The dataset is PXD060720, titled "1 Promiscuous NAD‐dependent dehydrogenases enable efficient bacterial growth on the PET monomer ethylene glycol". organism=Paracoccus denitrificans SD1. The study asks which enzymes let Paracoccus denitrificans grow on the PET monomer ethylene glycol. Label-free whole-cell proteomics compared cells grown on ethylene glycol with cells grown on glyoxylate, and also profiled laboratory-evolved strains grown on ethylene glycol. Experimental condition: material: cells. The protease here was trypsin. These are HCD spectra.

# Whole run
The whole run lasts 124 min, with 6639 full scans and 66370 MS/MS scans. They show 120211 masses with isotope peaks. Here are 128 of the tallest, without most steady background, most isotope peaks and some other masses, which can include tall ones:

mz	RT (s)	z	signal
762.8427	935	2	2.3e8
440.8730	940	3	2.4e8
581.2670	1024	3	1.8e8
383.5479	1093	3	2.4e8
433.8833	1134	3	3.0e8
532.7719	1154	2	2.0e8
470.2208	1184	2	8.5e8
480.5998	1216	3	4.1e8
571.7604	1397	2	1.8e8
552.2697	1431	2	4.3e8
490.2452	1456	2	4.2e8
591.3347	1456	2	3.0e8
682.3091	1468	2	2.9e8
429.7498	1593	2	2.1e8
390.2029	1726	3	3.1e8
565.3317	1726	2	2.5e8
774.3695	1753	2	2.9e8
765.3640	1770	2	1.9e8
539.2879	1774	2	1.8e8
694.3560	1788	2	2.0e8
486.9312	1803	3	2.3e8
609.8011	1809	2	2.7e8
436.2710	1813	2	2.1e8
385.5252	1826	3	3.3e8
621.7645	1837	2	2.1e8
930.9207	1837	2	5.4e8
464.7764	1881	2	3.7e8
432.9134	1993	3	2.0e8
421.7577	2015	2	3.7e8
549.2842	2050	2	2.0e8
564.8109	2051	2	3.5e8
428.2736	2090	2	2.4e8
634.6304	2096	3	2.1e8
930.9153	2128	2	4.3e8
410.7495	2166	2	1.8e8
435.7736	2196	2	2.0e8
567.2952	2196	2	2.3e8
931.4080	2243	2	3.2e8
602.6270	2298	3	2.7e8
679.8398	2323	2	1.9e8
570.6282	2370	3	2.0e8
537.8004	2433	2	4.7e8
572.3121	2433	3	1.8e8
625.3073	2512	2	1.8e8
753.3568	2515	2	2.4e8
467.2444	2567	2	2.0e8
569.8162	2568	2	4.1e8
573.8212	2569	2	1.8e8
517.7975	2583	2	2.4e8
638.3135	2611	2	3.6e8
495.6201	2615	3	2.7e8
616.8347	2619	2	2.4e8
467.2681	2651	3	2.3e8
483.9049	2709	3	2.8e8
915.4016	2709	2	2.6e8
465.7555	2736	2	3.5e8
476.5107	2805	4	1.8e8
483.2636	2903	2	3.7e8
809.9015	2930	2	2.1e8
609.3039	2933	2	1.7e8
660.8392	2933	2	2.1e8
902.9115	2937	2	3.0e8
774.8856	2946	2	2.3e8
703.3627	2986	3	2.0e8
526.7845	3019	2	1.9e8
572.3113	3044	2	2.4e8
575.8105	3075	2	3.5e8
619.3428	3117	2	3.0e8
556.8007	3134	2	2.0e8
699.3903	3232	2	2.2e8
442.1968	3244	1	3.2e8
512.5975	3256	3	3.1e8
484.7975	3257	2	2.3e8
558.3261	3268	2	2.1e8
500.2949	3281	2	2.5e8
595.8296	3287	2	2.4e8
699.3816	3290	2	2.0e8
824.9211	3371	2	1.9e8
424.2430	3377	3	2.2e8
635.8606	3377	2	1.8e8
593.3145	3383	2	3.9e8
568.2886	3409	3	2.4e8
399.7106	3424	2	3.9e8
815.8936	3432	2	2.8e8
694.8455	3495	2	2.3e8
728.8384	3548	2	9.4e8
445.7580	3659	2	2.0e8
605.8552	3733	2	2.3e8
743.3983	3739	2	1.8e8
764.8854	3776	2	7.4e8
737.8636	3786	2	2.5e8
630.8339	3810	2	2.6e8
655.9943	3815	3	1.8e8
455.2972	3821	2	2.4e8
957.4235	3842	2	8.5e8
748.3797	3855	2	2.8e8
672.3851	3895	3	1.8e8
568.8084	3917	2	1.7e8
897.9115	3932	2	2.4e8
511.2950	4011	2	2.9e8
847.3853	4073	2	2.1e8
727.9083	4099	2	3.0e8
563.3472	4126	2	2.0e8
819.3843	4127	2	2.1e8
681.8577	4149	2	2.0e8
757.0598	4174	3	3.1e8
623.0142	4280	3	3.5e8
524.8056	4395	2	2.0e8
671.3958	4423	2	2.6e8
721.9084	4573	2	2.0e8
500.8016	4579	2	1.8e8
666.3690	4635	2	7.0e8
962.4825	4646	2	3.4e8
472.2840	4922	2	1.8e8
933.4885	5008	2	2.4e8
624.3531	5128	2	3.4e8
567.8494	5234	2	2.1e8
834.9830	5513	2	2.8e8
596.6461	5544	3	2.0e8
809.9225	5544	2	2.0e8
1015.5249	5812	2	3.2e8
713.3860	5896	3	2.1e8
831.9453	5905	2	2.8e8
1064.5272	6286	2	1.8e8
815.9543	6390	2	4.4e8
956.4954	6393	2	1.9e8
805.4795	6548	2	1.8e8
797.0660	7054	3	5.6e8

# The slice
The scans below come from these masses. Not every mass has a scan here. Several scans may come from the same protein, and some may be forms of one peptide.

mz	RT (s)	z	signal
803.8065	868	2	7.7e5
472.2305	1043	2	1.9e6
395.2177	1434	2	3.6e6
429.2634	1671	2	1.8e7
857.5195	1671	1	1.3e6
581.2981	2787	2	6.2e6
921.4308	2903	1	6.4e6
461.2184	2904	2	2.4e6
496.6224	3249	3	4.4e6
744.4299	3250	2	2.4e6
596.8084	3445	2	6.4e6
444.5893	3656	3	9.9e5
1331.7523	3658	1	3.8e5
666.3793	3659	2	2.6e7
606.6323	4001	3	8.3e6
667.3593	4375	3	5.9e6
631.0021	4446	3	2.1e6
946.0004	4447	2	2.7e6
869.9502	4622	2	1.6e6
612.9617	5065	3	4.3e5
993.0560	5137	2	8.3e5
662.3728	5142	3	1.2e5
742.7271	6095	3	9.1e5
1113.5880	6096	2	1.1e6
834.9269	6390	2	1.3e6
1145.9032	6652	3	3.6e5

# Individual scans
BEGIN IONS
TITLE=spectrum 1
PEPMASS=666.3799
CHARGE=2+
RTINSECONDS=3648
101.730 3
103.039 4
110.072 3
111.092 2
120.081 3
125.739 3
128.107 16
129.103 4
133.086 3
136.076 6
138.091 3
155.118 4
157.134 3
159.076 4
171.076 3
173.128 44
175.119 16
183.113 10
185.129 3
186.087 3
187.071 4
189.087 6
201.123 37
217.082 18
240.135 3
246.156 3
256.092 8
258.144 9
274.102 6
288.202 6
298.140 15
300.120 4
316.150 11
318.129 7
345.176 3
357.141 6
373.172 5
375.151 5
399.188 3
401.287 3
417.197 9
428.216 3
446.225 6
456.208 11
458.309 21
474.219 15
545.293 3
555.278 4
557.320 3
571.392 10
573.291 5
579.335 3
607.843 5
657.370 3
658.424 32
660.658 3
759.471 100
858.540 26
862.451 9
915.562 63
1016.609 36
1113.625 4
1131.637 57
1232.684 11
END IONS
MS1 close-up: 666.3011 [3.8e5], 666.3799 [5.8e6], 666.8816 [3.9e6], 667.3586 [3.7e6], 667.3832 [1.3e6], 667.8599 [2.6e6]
Fragment assignments: {"175.12": "y1 +R", "288.20": "y2 +I", "401.29": "y3 +L", "458.31": "y4 +G", "571.39": "y5 +L", "658.42": "y6 +S", "759.47": "y7 +T", "858.54": "y8 +V", "915.56": "y9 +G", "1016.61": "y10 +T", "1131.64": "y11 +D", "1232.68": "y12 +T", "201.12": "b2 +VT", "316.15": "b3 +D", "417.20": "b4 +T", "474.22": "b5 +G", "573.29": "b6 +V", "1113.63": "y11-H2O", "557.32": "y11-H2O++", "607.84": "y12-H2O++", "183.11": "b2-H2O", "298.14": "b3-H2O", "399.19": "b4-H2O", "456.21": "b5-H2O", "555.28": "b6-H2O", "173.13": "a2", "446.23": "a5", "545.29": "a6", "657.37": "p-H2O++", "159.08": "TG internal", "171.08": "TS-H2O internal", "189.09": "TS internal", "217.08": "TD internal", "240.14": "TGV-H2O internal", "256.09": "DTG-H2O internal", "258.14": "TGV internal", "274.10": "DTG internal", "300.12": "TDT-H2O internal", "318.13": "TDT internal", "345.18": "GVTS internal", "373.17": "DTGV internal", "375.15": "TDTG internal"}
Peptide candidates:
1. VTDTGVTSLGLIR	very strong, 99%

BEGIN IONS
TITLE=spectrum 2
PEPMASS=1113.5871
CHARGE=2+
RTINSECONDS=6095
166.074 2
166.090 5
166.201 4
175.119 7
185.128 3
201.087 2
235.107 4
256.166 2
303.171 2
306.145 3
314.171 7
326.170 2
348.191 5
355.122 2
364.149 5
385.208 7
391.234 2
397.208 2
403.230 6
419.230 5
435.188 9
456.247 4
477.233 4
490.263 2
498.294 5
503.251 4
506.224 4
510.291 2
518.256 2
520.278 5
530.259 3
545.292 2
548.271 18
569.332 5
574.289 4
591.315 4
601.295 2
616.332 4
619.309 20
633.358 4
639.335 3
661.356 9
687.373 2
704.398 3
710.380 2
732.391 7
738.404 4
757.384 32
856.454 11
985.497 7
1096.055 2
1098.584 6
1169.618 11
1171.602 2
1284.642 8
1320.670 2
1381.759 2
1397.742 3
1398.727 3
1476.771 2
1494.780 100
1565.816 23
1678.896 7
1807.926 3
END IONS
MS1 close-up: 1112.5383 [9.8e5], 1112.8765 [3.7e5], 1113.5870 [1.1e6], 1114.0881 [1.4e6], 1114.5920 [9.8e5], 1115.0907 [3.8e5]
Fragment assignments: {"175.12": "y1 +R", "403.23": "y3 +LD", "518.26": "y4 +D", "757.38": "y7 +PAA", "856.45": "y8 +V", "985.50": "y9 +E", "1098.58": "y10 +L", "1169.62": "y11 +A", "1284.64": "y12 +D", "1494.78": "y14 +PL", "1565.82": "y15 +A", "1678.90": "y16 +L", "1807.93": "y17 +E", "185.13": "b2 +IA", "348.19": "b3 +Y", "419.23": "b4 +A", "548.27": "b5 +E", "661.36": "b6 +L", "732.39": "b7 +A", "1476.77": "y14-H2O", "530.26": "b5-H2O", "391.23": "a4", "520.28": "a5", "633.36": "a6", "704.40": "a7", "201.09": "AE internal", "235.11": "AY internal", "306.15": "AYA internal", "314.17": "AEL internal", "326.17": "PLD internal", "364.15": "YAE internal", "385.21": "AELA internal", "397.21": "APLD internal", "435.19": "AYAE internal", "477.23": "YAEL internal", "510.29": "PLDAL internal", "639.34": "PLDALE internal"}
Peptide candidates:
1. IAYAELAPLDALEVPAADLDR	very strong, 99%

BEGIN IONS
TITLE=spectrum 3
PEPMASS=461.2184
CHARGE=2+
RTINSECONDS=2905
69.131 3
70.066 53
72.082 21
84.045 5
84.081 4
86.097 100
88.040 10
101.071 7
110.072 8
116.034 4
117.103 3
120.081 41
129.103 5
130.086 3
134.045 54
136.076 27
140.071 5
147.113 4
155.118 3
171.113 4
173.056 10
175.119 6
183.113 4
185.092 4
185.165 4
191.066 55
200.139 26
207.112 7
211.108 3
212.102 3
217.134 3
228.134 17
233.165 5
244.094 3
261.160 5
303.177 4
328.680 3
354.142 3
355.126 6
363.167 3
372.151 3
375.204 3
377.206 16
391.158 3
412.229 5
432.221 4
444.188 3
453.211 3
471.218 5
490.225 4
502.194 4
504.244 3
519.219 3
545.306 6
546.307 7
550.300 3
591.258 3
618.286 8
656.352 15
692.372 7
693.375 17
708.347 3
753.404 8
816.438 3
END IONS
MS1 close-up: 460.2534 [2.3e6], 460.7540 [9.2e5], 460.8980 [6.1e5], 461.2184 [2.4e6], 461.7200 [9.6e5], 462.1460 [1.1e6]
Fragment assignments: {"134.05": "y1 +D", "191.07": "y2 +G", "228.13": "b2 +VQ", "471.22": "b5 +AGD", "618.29": "b6 +F", "116.03": "y1-H2O", "173.06": "y2-H2O", "211.11": "b2-NH3", "453.21": "b5-H2O", "200.14": "a2", "171.11": "LG internal", "233.17": "FL-CO internal", "244.09": "AGD internal", "261.16": "FL internal", "372.15": "QAGD internal", "72.08": "Imm-V", "84.05": "Imm-Q-NH3", "86.10": "Imm-L/I", "88.04": "Imm-D", "101.07": "Imm-Q", "120.08": "Imm-F"}
Peptide candidates:
1. VQAGDFLGD	very strong, 98%
Further peaks fit a co-eluting peptide: NLFLEAGR/2 at m/z 460.25, with y1 175.12, y3 303.18, b3 375.20, y4 432.22, y5 545.31, y6 692.37

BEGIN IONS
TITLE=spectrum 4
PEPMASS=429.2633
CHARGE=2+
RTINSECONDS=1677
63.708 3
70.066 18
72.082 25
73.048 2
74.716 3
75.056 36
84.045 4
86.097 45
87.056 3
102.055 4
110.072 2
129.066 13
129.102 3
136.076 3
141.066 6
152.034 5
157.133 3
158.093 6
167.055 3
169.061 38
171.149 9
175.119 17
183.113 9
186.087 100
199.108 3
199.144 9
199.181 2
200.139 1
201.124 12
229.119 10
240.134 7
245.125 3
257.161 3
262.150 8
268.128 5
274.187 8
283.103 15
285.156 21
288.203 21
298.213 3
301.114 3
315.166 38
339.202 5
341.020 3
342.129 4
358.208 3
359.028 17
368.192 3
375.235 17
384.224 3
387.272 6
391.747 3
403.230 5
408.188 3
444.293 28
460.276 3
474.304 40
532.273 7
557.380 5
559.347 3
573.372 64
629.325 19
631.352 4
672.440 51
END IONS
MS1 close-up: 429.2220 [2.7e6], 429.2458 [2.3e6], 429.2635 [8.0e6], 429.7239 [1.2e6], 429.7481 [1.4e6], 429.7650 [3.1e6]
Fragment assignments: {"175.12": "y1 +R", "262.15": "y2 +S", "375.24": "y3 +L", "474.30": "y4 +V", "573.37": "y5 +V", "672.44": "y6 +V", "186.09": "b2 +GQ", "285.16": "b3 +V", "384.22": "b4 +V", "245.13": "y2-NH3", "358.21": "y3-NH3", "391.75": "y7-H2O++", "169.06": "b2-NH3", "268.13": "b3-NH3", "158.09": "a2", "257.16": "a3", "171.15": "VV-CO internal", "183.11": "LS-H2O internal", "199.14": "VV internal", "201.12": "LS internal", "298.21": "VVV internal", "72.08": "Imm-V", "84.05": "Imm-Q-NH3", "86.10": "Imm-L/I"}
Peptide candidates:
1. GQVVVLSR	very strong, 99%

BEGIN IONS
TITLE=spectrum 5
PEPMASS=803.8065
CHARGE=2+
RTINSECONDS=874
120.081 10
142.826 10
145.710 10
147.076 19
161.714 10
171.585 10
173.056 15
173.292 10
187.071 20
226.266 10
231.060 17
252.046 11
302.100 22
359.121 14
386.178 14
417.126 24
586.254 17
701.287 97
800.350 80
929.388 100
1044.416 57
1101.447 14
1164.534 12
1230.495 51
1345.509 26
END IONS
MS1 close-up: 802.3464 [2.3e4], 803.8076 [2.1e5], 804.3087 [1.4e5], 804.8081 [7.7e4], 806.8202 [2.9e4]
Fragment assignments: no ion series assigned
Peptide candidates: no reliable match

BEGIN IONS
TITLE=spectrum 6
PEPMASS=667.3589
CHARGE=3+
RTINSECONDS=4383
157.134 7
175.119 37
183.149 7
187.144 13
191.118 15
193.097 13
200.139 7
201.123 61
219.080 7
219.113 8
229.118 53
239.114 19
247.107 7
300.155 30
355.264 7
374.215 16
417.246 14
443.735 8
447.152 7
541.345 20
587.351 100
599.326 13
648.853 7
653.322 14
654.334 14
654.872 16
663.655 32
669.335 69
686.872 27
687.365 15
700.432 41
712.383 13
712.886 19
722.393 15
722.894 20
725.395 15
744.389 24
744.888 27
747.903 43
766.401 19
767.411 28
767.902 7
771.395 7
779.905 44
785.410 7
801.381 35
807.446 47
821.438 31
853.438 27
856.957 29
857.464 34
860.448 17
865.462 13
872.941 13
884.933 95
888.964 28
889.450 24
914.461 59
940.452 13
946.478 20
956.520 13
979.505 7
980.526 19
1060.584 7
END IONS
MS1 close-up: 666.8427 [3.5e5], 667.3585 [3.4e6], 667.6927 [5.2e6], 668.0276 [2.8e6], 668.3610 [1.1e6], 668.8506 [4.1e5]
Fragment assignments: no ion series assigned
Peptide candidates: unidentified

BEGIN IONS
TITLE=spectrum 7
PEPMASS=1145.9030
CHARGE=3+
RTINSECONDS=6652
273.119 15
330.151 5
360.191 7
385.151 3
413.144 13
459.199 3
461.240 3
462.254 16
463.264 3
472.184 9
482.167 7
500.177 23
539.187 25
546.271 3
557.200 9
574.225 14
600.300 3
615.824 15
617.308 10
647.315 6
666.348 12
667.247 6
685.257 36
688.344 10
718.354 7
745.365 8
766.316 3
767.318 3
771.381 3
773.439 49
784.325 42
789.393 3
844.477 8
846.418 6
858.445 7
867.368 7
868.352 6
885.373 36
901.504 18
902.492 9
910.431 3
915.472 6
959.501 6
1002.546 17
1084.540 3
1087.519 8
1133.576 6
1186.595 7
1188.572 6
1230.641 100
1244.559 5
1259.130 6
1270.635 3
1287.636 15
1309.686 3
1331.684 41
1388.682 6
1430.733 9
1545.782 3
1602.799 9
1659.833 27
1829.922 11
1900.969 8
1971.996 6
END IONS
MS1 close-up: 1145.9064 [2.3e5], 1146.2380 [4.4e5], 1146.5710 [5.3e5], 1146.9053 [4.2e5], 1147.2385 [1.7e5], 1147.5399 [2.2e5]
Fragment assignments: no ion series assigned
Peptide candidates: none found

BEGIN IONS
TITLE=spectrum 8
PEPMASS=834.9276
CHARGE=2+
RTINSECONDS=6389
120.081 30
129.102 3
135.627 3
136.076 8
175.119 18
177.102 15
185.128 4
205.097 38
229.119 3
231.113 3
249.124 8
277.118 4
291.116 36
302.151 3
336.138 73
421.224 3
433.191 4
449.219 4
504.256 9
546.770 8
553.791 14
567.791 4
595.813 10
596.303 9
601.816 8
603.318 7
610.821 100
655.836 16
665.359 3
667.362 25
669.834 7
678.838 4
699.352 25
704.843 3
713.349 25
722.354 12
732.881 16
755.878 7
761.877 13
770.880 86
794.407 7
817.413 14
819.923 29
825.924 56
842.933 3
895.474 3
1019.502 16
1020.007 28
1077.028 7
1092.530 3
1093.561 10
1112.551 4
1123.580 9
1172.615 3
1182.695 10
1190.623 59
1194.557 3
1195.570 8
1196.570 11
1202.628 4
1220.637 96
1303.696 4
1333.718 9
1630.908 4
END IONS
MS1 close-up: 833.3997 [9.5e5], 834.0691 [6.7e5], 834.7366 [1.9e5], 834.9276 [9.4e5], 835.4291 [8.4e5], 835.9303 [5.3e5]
Fragment assignments: no ion series assigned
Peptide candidates: no reliable match

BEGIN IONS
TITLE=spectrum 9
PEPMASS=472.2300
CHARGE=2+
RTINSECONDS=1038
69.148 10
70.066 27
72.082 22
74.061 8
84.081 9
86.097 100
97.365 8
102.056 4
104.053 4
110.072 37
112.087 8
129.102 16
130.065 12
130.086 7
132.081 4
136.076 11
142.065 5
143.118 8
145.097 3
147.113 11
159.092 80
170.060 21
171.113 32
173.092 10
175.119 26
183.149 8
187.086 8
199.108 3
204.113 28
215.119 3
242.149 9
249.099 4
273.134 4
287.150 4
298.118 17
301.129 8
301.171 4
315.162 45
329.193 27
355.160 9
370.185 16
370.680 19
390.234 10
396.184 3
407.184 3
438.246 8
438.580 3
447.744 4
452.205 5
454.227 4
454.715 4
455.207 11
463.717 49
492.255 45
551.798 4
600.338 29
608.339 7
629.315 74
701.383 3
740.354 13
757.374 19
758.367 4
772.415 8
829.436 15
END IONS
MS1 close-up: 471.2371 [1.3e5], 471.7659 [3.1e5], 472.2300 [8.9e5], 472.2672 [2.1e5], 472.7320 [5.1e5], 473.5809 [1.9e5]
Fragment assignments: {"175.12": "y1 +R", "329.19": "y3 +GP", "492.26": "y4 +Y", "629.32": "y5 +H", "315.16": "y5++", "757.37": "y6 +Q", "452.21": "b3 +WQH", "740.35": "y6-NH3", "370.68": "y6-NH3++", "298.12": "b2-NH3", "287.15": "a2", "463.72": "p-NH3++", "273.13": "HY-CO internal", "301.13": "HY internal", "455.21": "HYGP internal", "70.07": "Imm-P", "110.07": "Imm-H", "112.09": "Imm-R-NH3", "136.08": "Imm-Y", "159.09": "Imm-W"}
Peptide candidates:
1. WQHYGPR	very strong, 99%
Further peaks fit a co-eluting peptide: LGATPEQVK/2 at m/z 471.77, with y1 147.11, b2 171.11, b3 242.15, y5 600.34, y6 701.38, y7 772.42, y8 829.44

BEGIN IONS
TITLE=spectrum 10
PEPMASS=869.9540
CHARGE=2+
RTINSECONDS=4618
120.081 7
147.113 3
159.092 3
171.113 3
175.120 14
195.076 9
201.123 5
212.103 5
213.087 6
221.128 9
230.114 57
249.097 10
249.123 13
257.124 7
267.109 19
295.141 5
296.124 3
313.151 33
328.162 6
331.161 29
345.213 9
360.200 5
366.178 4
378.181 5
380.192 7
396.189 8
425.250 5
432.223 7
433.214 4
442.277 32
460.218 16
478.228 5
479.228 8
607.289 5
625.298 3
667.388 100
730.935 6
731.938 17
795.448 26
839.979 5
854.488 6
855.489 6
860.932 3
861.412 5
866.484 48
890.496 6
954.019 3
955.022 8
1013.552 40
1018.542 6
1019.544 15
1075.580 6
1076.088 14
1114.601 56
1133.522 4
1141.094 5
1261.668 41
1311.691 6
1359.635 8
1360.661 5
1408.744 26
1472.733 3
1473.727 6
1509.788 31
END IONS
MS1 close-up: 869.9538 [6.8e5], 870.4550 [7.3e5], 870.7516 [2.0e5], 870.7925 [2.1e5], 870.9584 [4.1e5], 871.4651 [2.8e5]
Fragment assignments: {"175.12": "y1 +R", "442.28": "y4 +PGL", "667.39": "y6 +PQ", "795.45": "y7 +Q", "866.48": "y8 +A", "1013.55": "y9 +F", "1114.60": "y10 +T", "1261.67": "y11 +F", "1408.74": "y12 +F", "1509.79": "y13 +T", "230.11": "b2 +TQ", "331.16": "b3 +T", "478.23": "b4 +F", "625.30": "b5 +F", "425.25": "y4-NH3", "212.10": "b2-H2O", "213.09": "b2-NH3", "313.15": "b3-H2O", "460.22": "b4-H2O", "607.29": "b5-H2O", "171.11": "GL internal", "221.13": "TF-CO internal", "249.12": "TF internal", "378.18": "TFF-H2O internal", "380.19": "PQPG internal", "396.19": "TFF internal", "120.08": "Imm-F"}
Peptide candidates:
1. TQTFFTFAQPQPGLR	strong, 90%

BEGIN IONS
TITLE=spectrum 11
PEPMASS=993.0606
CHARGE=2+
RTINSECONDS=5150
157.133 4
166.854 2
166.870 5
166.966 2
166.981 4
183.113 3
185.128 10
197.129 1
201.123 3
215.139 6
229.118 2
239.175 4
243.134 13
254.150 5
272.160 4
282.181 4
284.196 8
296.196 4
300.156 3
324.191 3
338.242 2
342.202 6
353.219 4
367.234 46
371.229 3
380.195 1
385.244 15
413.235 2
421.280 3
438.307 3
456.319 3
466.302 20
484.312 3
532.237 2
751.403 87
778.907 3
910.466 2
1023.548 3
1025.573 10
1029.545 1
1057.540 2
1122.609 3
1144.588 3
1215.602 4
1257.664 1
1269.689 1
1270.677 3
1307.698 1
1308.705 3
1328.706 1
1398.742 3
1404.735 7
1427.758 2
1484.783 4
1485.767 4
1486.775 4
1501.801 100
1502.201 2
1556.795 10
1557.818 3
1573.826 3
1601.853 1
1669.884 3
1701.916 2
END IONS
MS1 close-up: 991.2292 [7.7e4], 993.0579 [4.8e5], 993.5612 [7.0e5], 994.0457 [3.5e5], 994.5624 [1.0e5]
Fragment assignments: {"910.47": "y8", "1023.55": "y9 +I", "1122.61": "y10 +V", "1307.70": "y12 +GQ", "1404.74": "y13 +P", "1501.80": "y14 +P", "751.40": "y14++", "1701.92": "y16 +TV", "185.13": "b2 +AL", "284.20": "b3 +V", "385.24": "b4 +T", "484.31": "b5 +V", "1484.78": "y14-NH3", "367.23": "b4-H2O", "466.30": "b5-H2O", "157.13": "a2", "456.32": "a5", "183.11": "VT-H2O internal", "197.13": "VP internal", "201.12": "VT internal", "215.14": "TL internal", "380.20": "PPGQ internal"}
Peptide candidates:
1. ALVTVPPGQVISYATLAER	very strong, 99%

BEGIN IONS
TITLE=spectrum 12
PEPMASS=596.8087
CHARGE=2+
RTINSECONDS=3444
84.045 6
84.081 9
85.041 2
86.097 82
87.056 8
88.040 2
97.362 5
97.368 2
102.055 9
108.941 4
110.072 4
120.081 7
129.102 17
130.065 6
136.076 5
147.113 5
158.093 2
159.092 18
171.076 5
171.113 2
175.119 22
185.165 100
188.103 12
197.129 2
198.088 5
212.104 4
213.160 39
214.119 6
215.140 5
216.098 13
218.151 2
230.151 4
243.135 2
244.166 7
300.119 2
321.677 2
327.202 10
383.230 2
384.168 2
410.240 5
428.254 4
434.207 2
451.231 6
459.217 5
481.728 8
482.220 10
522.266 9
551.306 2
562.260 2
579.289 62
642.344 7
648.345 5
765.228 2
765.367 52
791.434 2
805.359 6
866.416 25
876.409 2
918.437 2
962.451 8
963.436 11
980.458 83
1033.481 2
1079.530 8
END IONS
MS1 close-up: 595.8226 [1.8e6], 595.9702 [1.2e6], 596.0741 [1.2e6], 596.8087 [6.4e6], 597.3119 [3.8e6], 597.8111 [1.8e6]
Fragment assignments: {"175.12": "y1 +R", "451.23": "y3 +FE", "522.27": "y4 +A", "579.29": "y5 +G", "765.37": "y6 +W", "866.42": "y7 +T", "980.46": "y8 +N", "1079.53": "y9 +V", "213.16": "b2 +LV", "327.20": "b3 +N", "428.25": "b4 +T", "158.09": "y1-NH3", "434.21": "y3-NH3", "562.26": "y5-NH3", "962.45": "y8-H2O", "963.44": "y8-NH3", "481.73": "y8-H2O++", "482.22": "y8-NH3++", "410.24": "b4-H2O", "185.17": "a2", "188.10": "NT-CO internal", "198.09": "NT-H2O internal", "214.12": "VN internal", "216.10": "NT internal", "84.05": "Imm-E-H2O", "86.10": "Imm-L/I", "87.06": "Imm-N", "102.06": "Imm-E", "120.08": "Imm-F", "159.09": "Imm-W"}
Peptide candidates:
1. LVNTWGAFER	very strong, 99%

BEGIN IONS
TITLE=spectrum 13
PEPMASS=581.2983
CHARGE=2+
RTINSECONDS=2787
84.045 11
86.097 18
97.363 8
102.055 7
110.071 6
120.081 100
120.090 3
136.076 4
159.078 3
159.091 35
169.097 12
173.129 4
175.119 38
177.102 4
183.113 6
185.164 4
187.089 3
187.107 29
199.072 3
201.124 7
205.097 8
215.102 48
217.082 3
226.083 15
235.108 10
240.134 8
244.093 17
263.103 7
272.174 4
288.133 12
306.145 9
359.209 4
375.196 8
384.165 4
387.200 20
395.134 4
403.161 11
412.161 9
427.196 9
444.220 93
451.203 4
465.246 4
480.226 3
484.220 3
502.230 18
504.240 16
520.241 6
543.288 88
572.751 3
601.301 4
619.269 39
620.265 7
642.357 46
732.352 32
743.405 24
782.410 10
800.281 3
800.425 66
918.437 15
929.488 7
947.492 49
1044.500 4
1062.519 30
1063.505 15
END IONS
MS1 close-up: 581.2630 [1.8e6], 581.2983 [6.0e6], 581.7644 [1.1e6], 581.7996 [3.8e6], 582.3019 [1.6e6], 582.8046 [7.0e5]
Fragment assignments: {"175.12": "y1 +R", "387.20": "y3 +PD", "444.22": "y4 +G", "543.29": "y5 +V", "642.36": "y6 +V", "743.41": "y7 +T", "800.43": "y8 +G", "947.49": "y9 +F", "1062.52": "y10 +D", "215.10": "b2 +VD", "520.24": "b5 +FGT", "427.20": "y4-NH3", "782.41": "y8-H2O", "929.49": "y9-H2O", "465.25": "y9-H2O++", "502.23": "b5-H2O", "601.30": "b6-H2O", "187.11": "a2", "173.13": "TV-CO internal", "177.10": "FG-CO internal", "183.11": "TV-H2O internal", "201.12": "TV internal", "205.10": "FG internal", "235.11": "DF-CO internal", "263.10": "DF internal", "288.13": "FGT-H2O internal", "306.15": "FGT internal", "120.08": "Imm-F"}
Peptide candidates:
1. VDFGTVVGPDR	very strong, 99%

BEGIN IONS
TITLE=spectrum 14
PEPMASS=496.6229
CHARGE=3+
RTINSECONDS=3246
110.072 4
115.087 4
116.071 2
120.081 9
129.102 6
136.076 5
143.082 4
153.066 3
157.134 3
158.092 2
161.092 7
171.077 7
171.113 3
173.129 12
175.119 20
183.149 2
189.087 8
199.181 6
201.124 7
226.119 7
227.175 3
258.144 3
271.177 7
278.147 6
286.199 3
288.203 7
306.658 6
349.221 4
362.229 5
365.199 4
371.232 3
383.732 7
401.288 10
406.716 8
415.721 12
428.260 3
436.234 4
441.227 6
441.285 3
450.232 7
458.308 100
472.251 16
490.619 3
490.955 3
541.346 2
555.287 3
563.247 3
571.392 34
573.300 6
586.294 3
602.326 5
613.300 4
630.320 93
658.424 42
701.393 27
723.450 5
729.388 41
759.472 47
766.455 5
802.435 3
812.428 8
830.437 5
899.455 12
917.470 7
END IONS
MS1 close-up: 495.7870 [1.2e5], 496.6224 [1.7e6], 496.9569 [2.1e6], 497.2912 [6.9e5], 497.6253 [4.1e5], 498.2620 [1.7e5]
Against scan 1, this peptide measures about 156.10 Da heavier. Recurring here: that scan's y1, y2, y3, y4, y5, y6 and y7. Shifted by that mass: scan 1's b3 to 472.25 (b4 here), b4 to 573.30 (b5 here), b5 to 630.32 (b6 here), b6 to 729.39 (b7 here).
Fragment assignments: {"175.12": "y1 +R", "288.20": "y2 +I", "401.29": "y3 +L", "458.31": "y4 +G", "571.39": "y5 +L", "286.20": "y5++", "658.42": "y6 +S", "759.47": "y7 +T", "472.25": "b4", "573.30": "b5 +T", "630.32": "b6 +G", "729.39": "b7 +V", "365.20": "b7++", "830.44": "b8 +T", "415.72": "b8++", "917.47": "b9 +S", "158.09": "y1-NH3", "271.18": "y2-NH3", "441.29": "y4-NH3", "371.23": "y7-H2O++", "120.08": "b2-NH3++", "555.29": "b5-H2O", "278.15": "b5-H2O++", "613.30": "b6-NH3", "306.66": "b6-H2O++", "812.43": "b8-H2O", "406.72": "b8-H2O++", "899.46": "b9-H2O", "450.23": "b9-H2O++", "602.33": "a6", "701.39": "a7", "490.62": "p-H2O+++", "161.09": "TS-CO internal", "171.08": "TS-H2O internal", "171.11": "LG internal", "173.13": "VT-CO internal", "189.09": "TS internal", "199.18": "LI-CO internal", "201.12": "VT internal", "227.18": "LI internal", "258.14": "TGV internal", "490.96": "p-H2O+++ M+1"}
Peptide candidates:
1. RVTDTGVTSLGLIR	very strong, 99%

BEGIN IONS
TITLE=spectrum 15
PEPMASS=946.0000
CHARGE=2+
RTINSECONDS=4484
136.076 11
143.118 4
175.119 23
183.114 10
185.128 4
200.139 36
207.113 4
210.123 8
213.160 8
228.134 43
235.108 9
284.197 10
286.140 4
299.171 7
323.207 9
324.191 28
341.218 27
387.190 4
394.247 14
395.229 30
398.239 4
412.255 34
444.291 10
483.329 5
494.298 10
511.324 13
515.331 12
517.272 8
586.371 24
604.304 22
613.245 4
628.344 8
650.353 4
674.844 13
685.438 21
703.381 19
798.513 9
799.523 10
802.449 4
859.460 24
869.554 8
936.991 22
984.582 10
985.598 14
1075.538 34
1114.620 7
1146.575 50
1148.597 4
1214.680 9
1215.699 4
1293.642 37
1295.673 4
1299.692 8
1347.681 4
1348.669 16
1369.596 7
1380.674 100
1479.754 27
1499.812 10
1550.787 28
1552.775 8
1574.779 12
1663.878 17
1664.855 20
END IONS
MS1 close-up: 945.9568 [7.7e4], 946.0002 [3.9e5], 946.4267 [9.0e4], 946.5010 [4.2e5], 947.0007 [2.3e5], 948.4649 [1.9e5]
Fragment assignments: {"175.12": "y1 +R", "517.27": "y4 +NVE", "604.30": "y5 +S", "802.45": "y7 +VV", "859.46": "y8 +G", "1075.54": "y10 +ES", "1146.58": "y11 +A", "1293.64": "y12 +F", "1380.67": "y13 +S", "1479.75": "y14 +V", "1550.79": "y15 +A", "1663.88": "y16 +L", "228.13": "b2 +QV", "341.22": "b3 +L", "412.26": "b4 +A", "511.32": "b5 +V", "210.12": "b2-H2O", "323.21": "b3-H2O", "324.19": "b3-NH3", "394.25": "b4-H2O", "395.23": "b4-NH3", "494.30": "b5-NH3", "200.14": "a2", "483.33": "a5", "936.99": "p-H2O++", "185.13": "LA internal", "207.11": "SF-CO internal", "213.16": "VL internal", "235.11": "SF internal", "284.20": "VLA internal"}
Peptide candidates:
1. QVLAVSFAESGVVSNVER	very strong, 99%

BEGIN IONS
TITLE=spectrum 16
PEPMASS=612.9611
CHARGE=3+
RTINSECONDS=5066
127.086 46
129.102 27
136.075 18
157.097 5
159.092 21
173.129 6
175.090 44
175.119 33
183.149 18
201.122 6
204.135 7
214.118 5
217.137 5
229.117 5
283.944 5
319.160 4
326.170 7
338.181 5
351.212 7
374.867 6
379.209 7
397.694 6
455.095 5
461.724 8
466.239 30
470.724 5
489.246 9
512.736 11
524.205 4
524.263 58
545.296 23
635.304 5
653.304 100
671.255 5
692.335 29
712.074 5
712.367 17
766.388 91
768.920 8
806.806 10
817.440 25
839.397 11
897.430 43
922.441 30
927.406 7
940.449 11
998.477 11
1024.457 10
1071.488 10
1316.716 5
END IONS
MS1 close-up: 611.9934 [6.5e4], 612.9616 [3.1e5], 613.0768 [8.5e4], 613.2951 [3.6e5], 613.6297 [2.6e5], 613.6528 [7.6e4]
Fragment assignments: {"175.12": "y1 +R", "338.18": "y2 +Y", "524.26": "y3 +W", "653.30": "y4 +E", "766.39": "y5 +L", "897.43": "y6 +M", "998.48": "y7 +T", "379.21": "b4", "466.24": "b5 +S", "692.34": "b7 +PE", "839.40": "b8 +F", "940.45": "b9 +T", "470.72": "b9++", "1071.49": "b10 +M", "922.44": "b9-H2O", "461.72": "b9-H2O++", "351.21": "a4", "136.08": "Imm-Y", "159.09": "Imm-W"}
Peptide candidates:
1. GALHSPEFTMLEWYR	very strong, 99%

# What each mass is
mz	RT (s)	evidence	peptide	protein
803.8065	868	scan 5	not assigned	-
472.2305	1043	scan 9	WQHYGPR	Outer membrane protein assembly factor BamE domain-containing protein (A1B395)
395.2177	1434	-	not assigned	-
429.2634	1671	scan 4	GQVVVLSR	Outer membrane protein assembly factor BamE domain-containing protein (A1B395)
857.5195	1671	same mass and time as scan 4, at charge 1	GQVVVLSR	Outer membrane protein assembly factor BamE domain-containing protein (A1B395)
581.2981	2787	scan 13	VDFGTVVGPDR	coaX
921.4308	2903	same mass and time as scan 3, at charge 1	VQAGDFLGD	Outer membrane protein assembly factor BamE domain-containing protein (A1B395)
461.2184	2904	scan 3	VQAGDFLGD	Outer membrane protein assembly factor BamE domain-containing protein (A1B395)
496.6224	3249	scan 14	RVTDTGVTSLGLIR	Outer membrane protein assembly factor BamE domain-containing protein (A1B395)
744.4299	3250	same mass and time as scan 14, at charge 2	RVTDTGVTSLGLIR	Outer membrane protein assembly factor BamE domain-containing protein (A1B395)
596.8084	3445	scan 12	LVNTWGAFER	coaX
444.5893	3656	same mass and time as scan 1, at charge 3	VTDTGVTSLGLIR	Outer membrane protein assembly factor BamE domain-containing protein (A1B395)
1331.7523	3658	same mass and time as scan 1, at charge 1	VTDTGVTSLGLIR	Outer membrane protein assembly factor BamE domain-containing protein (A1B395)
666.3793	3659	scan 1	VTDTGVTSLGLIR	Outer membrane protein assembly factor BamE domain-containing protein (A1B395)
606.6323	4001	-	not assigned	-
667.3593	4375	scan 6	not assigned	-
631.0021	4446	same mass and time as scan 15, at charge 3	QVLAVSFAESGVVSNVER	Outer membrane protein assembly factor BamE domain-containing protein (A1B395)
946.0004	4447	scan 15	QVLAVSFAESGVVSNVER	Outer membrane protein assembly factor BamE domain-containing protein (A1B395)
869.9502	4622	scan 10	TQTFFTFAQPQPGLR	methylated-DNA--[protein]-cysteine S-methyltransferase (A1B614)
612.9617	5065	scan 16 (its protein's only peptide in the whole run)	GALHSPEFTMLEWYR	Lysine--tRNA ligase (A1B2K7) (rests on one peptide)
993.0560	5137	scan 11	ALVTVPPGQVISYATLAER	methylated-DNA--[protein]-cysteine S-methyltransferase (A1B614)
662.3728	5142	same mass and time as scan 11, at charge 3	ALVTVPPGQVISYATLAER	methylated-DNA--[protein]-cysteine S-methyltransferase (A1B614)
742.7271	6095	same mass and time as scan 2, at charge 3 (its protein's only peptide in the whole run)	IAYAELAPLDALEVPAADLDR	ATP-binding protein (A1B8Q5) (rests on one peptide)
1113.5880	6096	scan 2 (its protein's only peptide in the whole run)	IAYAELAPLDALEVPAADLDR	ATP-binding protein (A1B8Q5) (rests on one peptide)
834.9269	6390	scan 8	not assigned	-
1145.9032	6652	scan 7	not assigned	-

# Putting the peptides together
- Scans 1, 3, 4, 9, 14 and 15: 6 peptides of Outer membrane protein assembly factor BamE domain-containing protein (Pden_1894, A1B395). These scans cover residues 76-82, 90-107, 113-134 and 143-151 of its 151 residues.
- Scans 10 and 11: 2 peptides of methylated-DNA--[protein]-cysteine S-methyltransferase (Pden_2874, A1B614). These scans cover residues 2-16 and 116-134 of its 198 residues.
- Scans 12 and 13: 2 peptides of Type III pantothenate kinase (coaX, A1B477). These scans cover residues 100-120 of its 259 residues.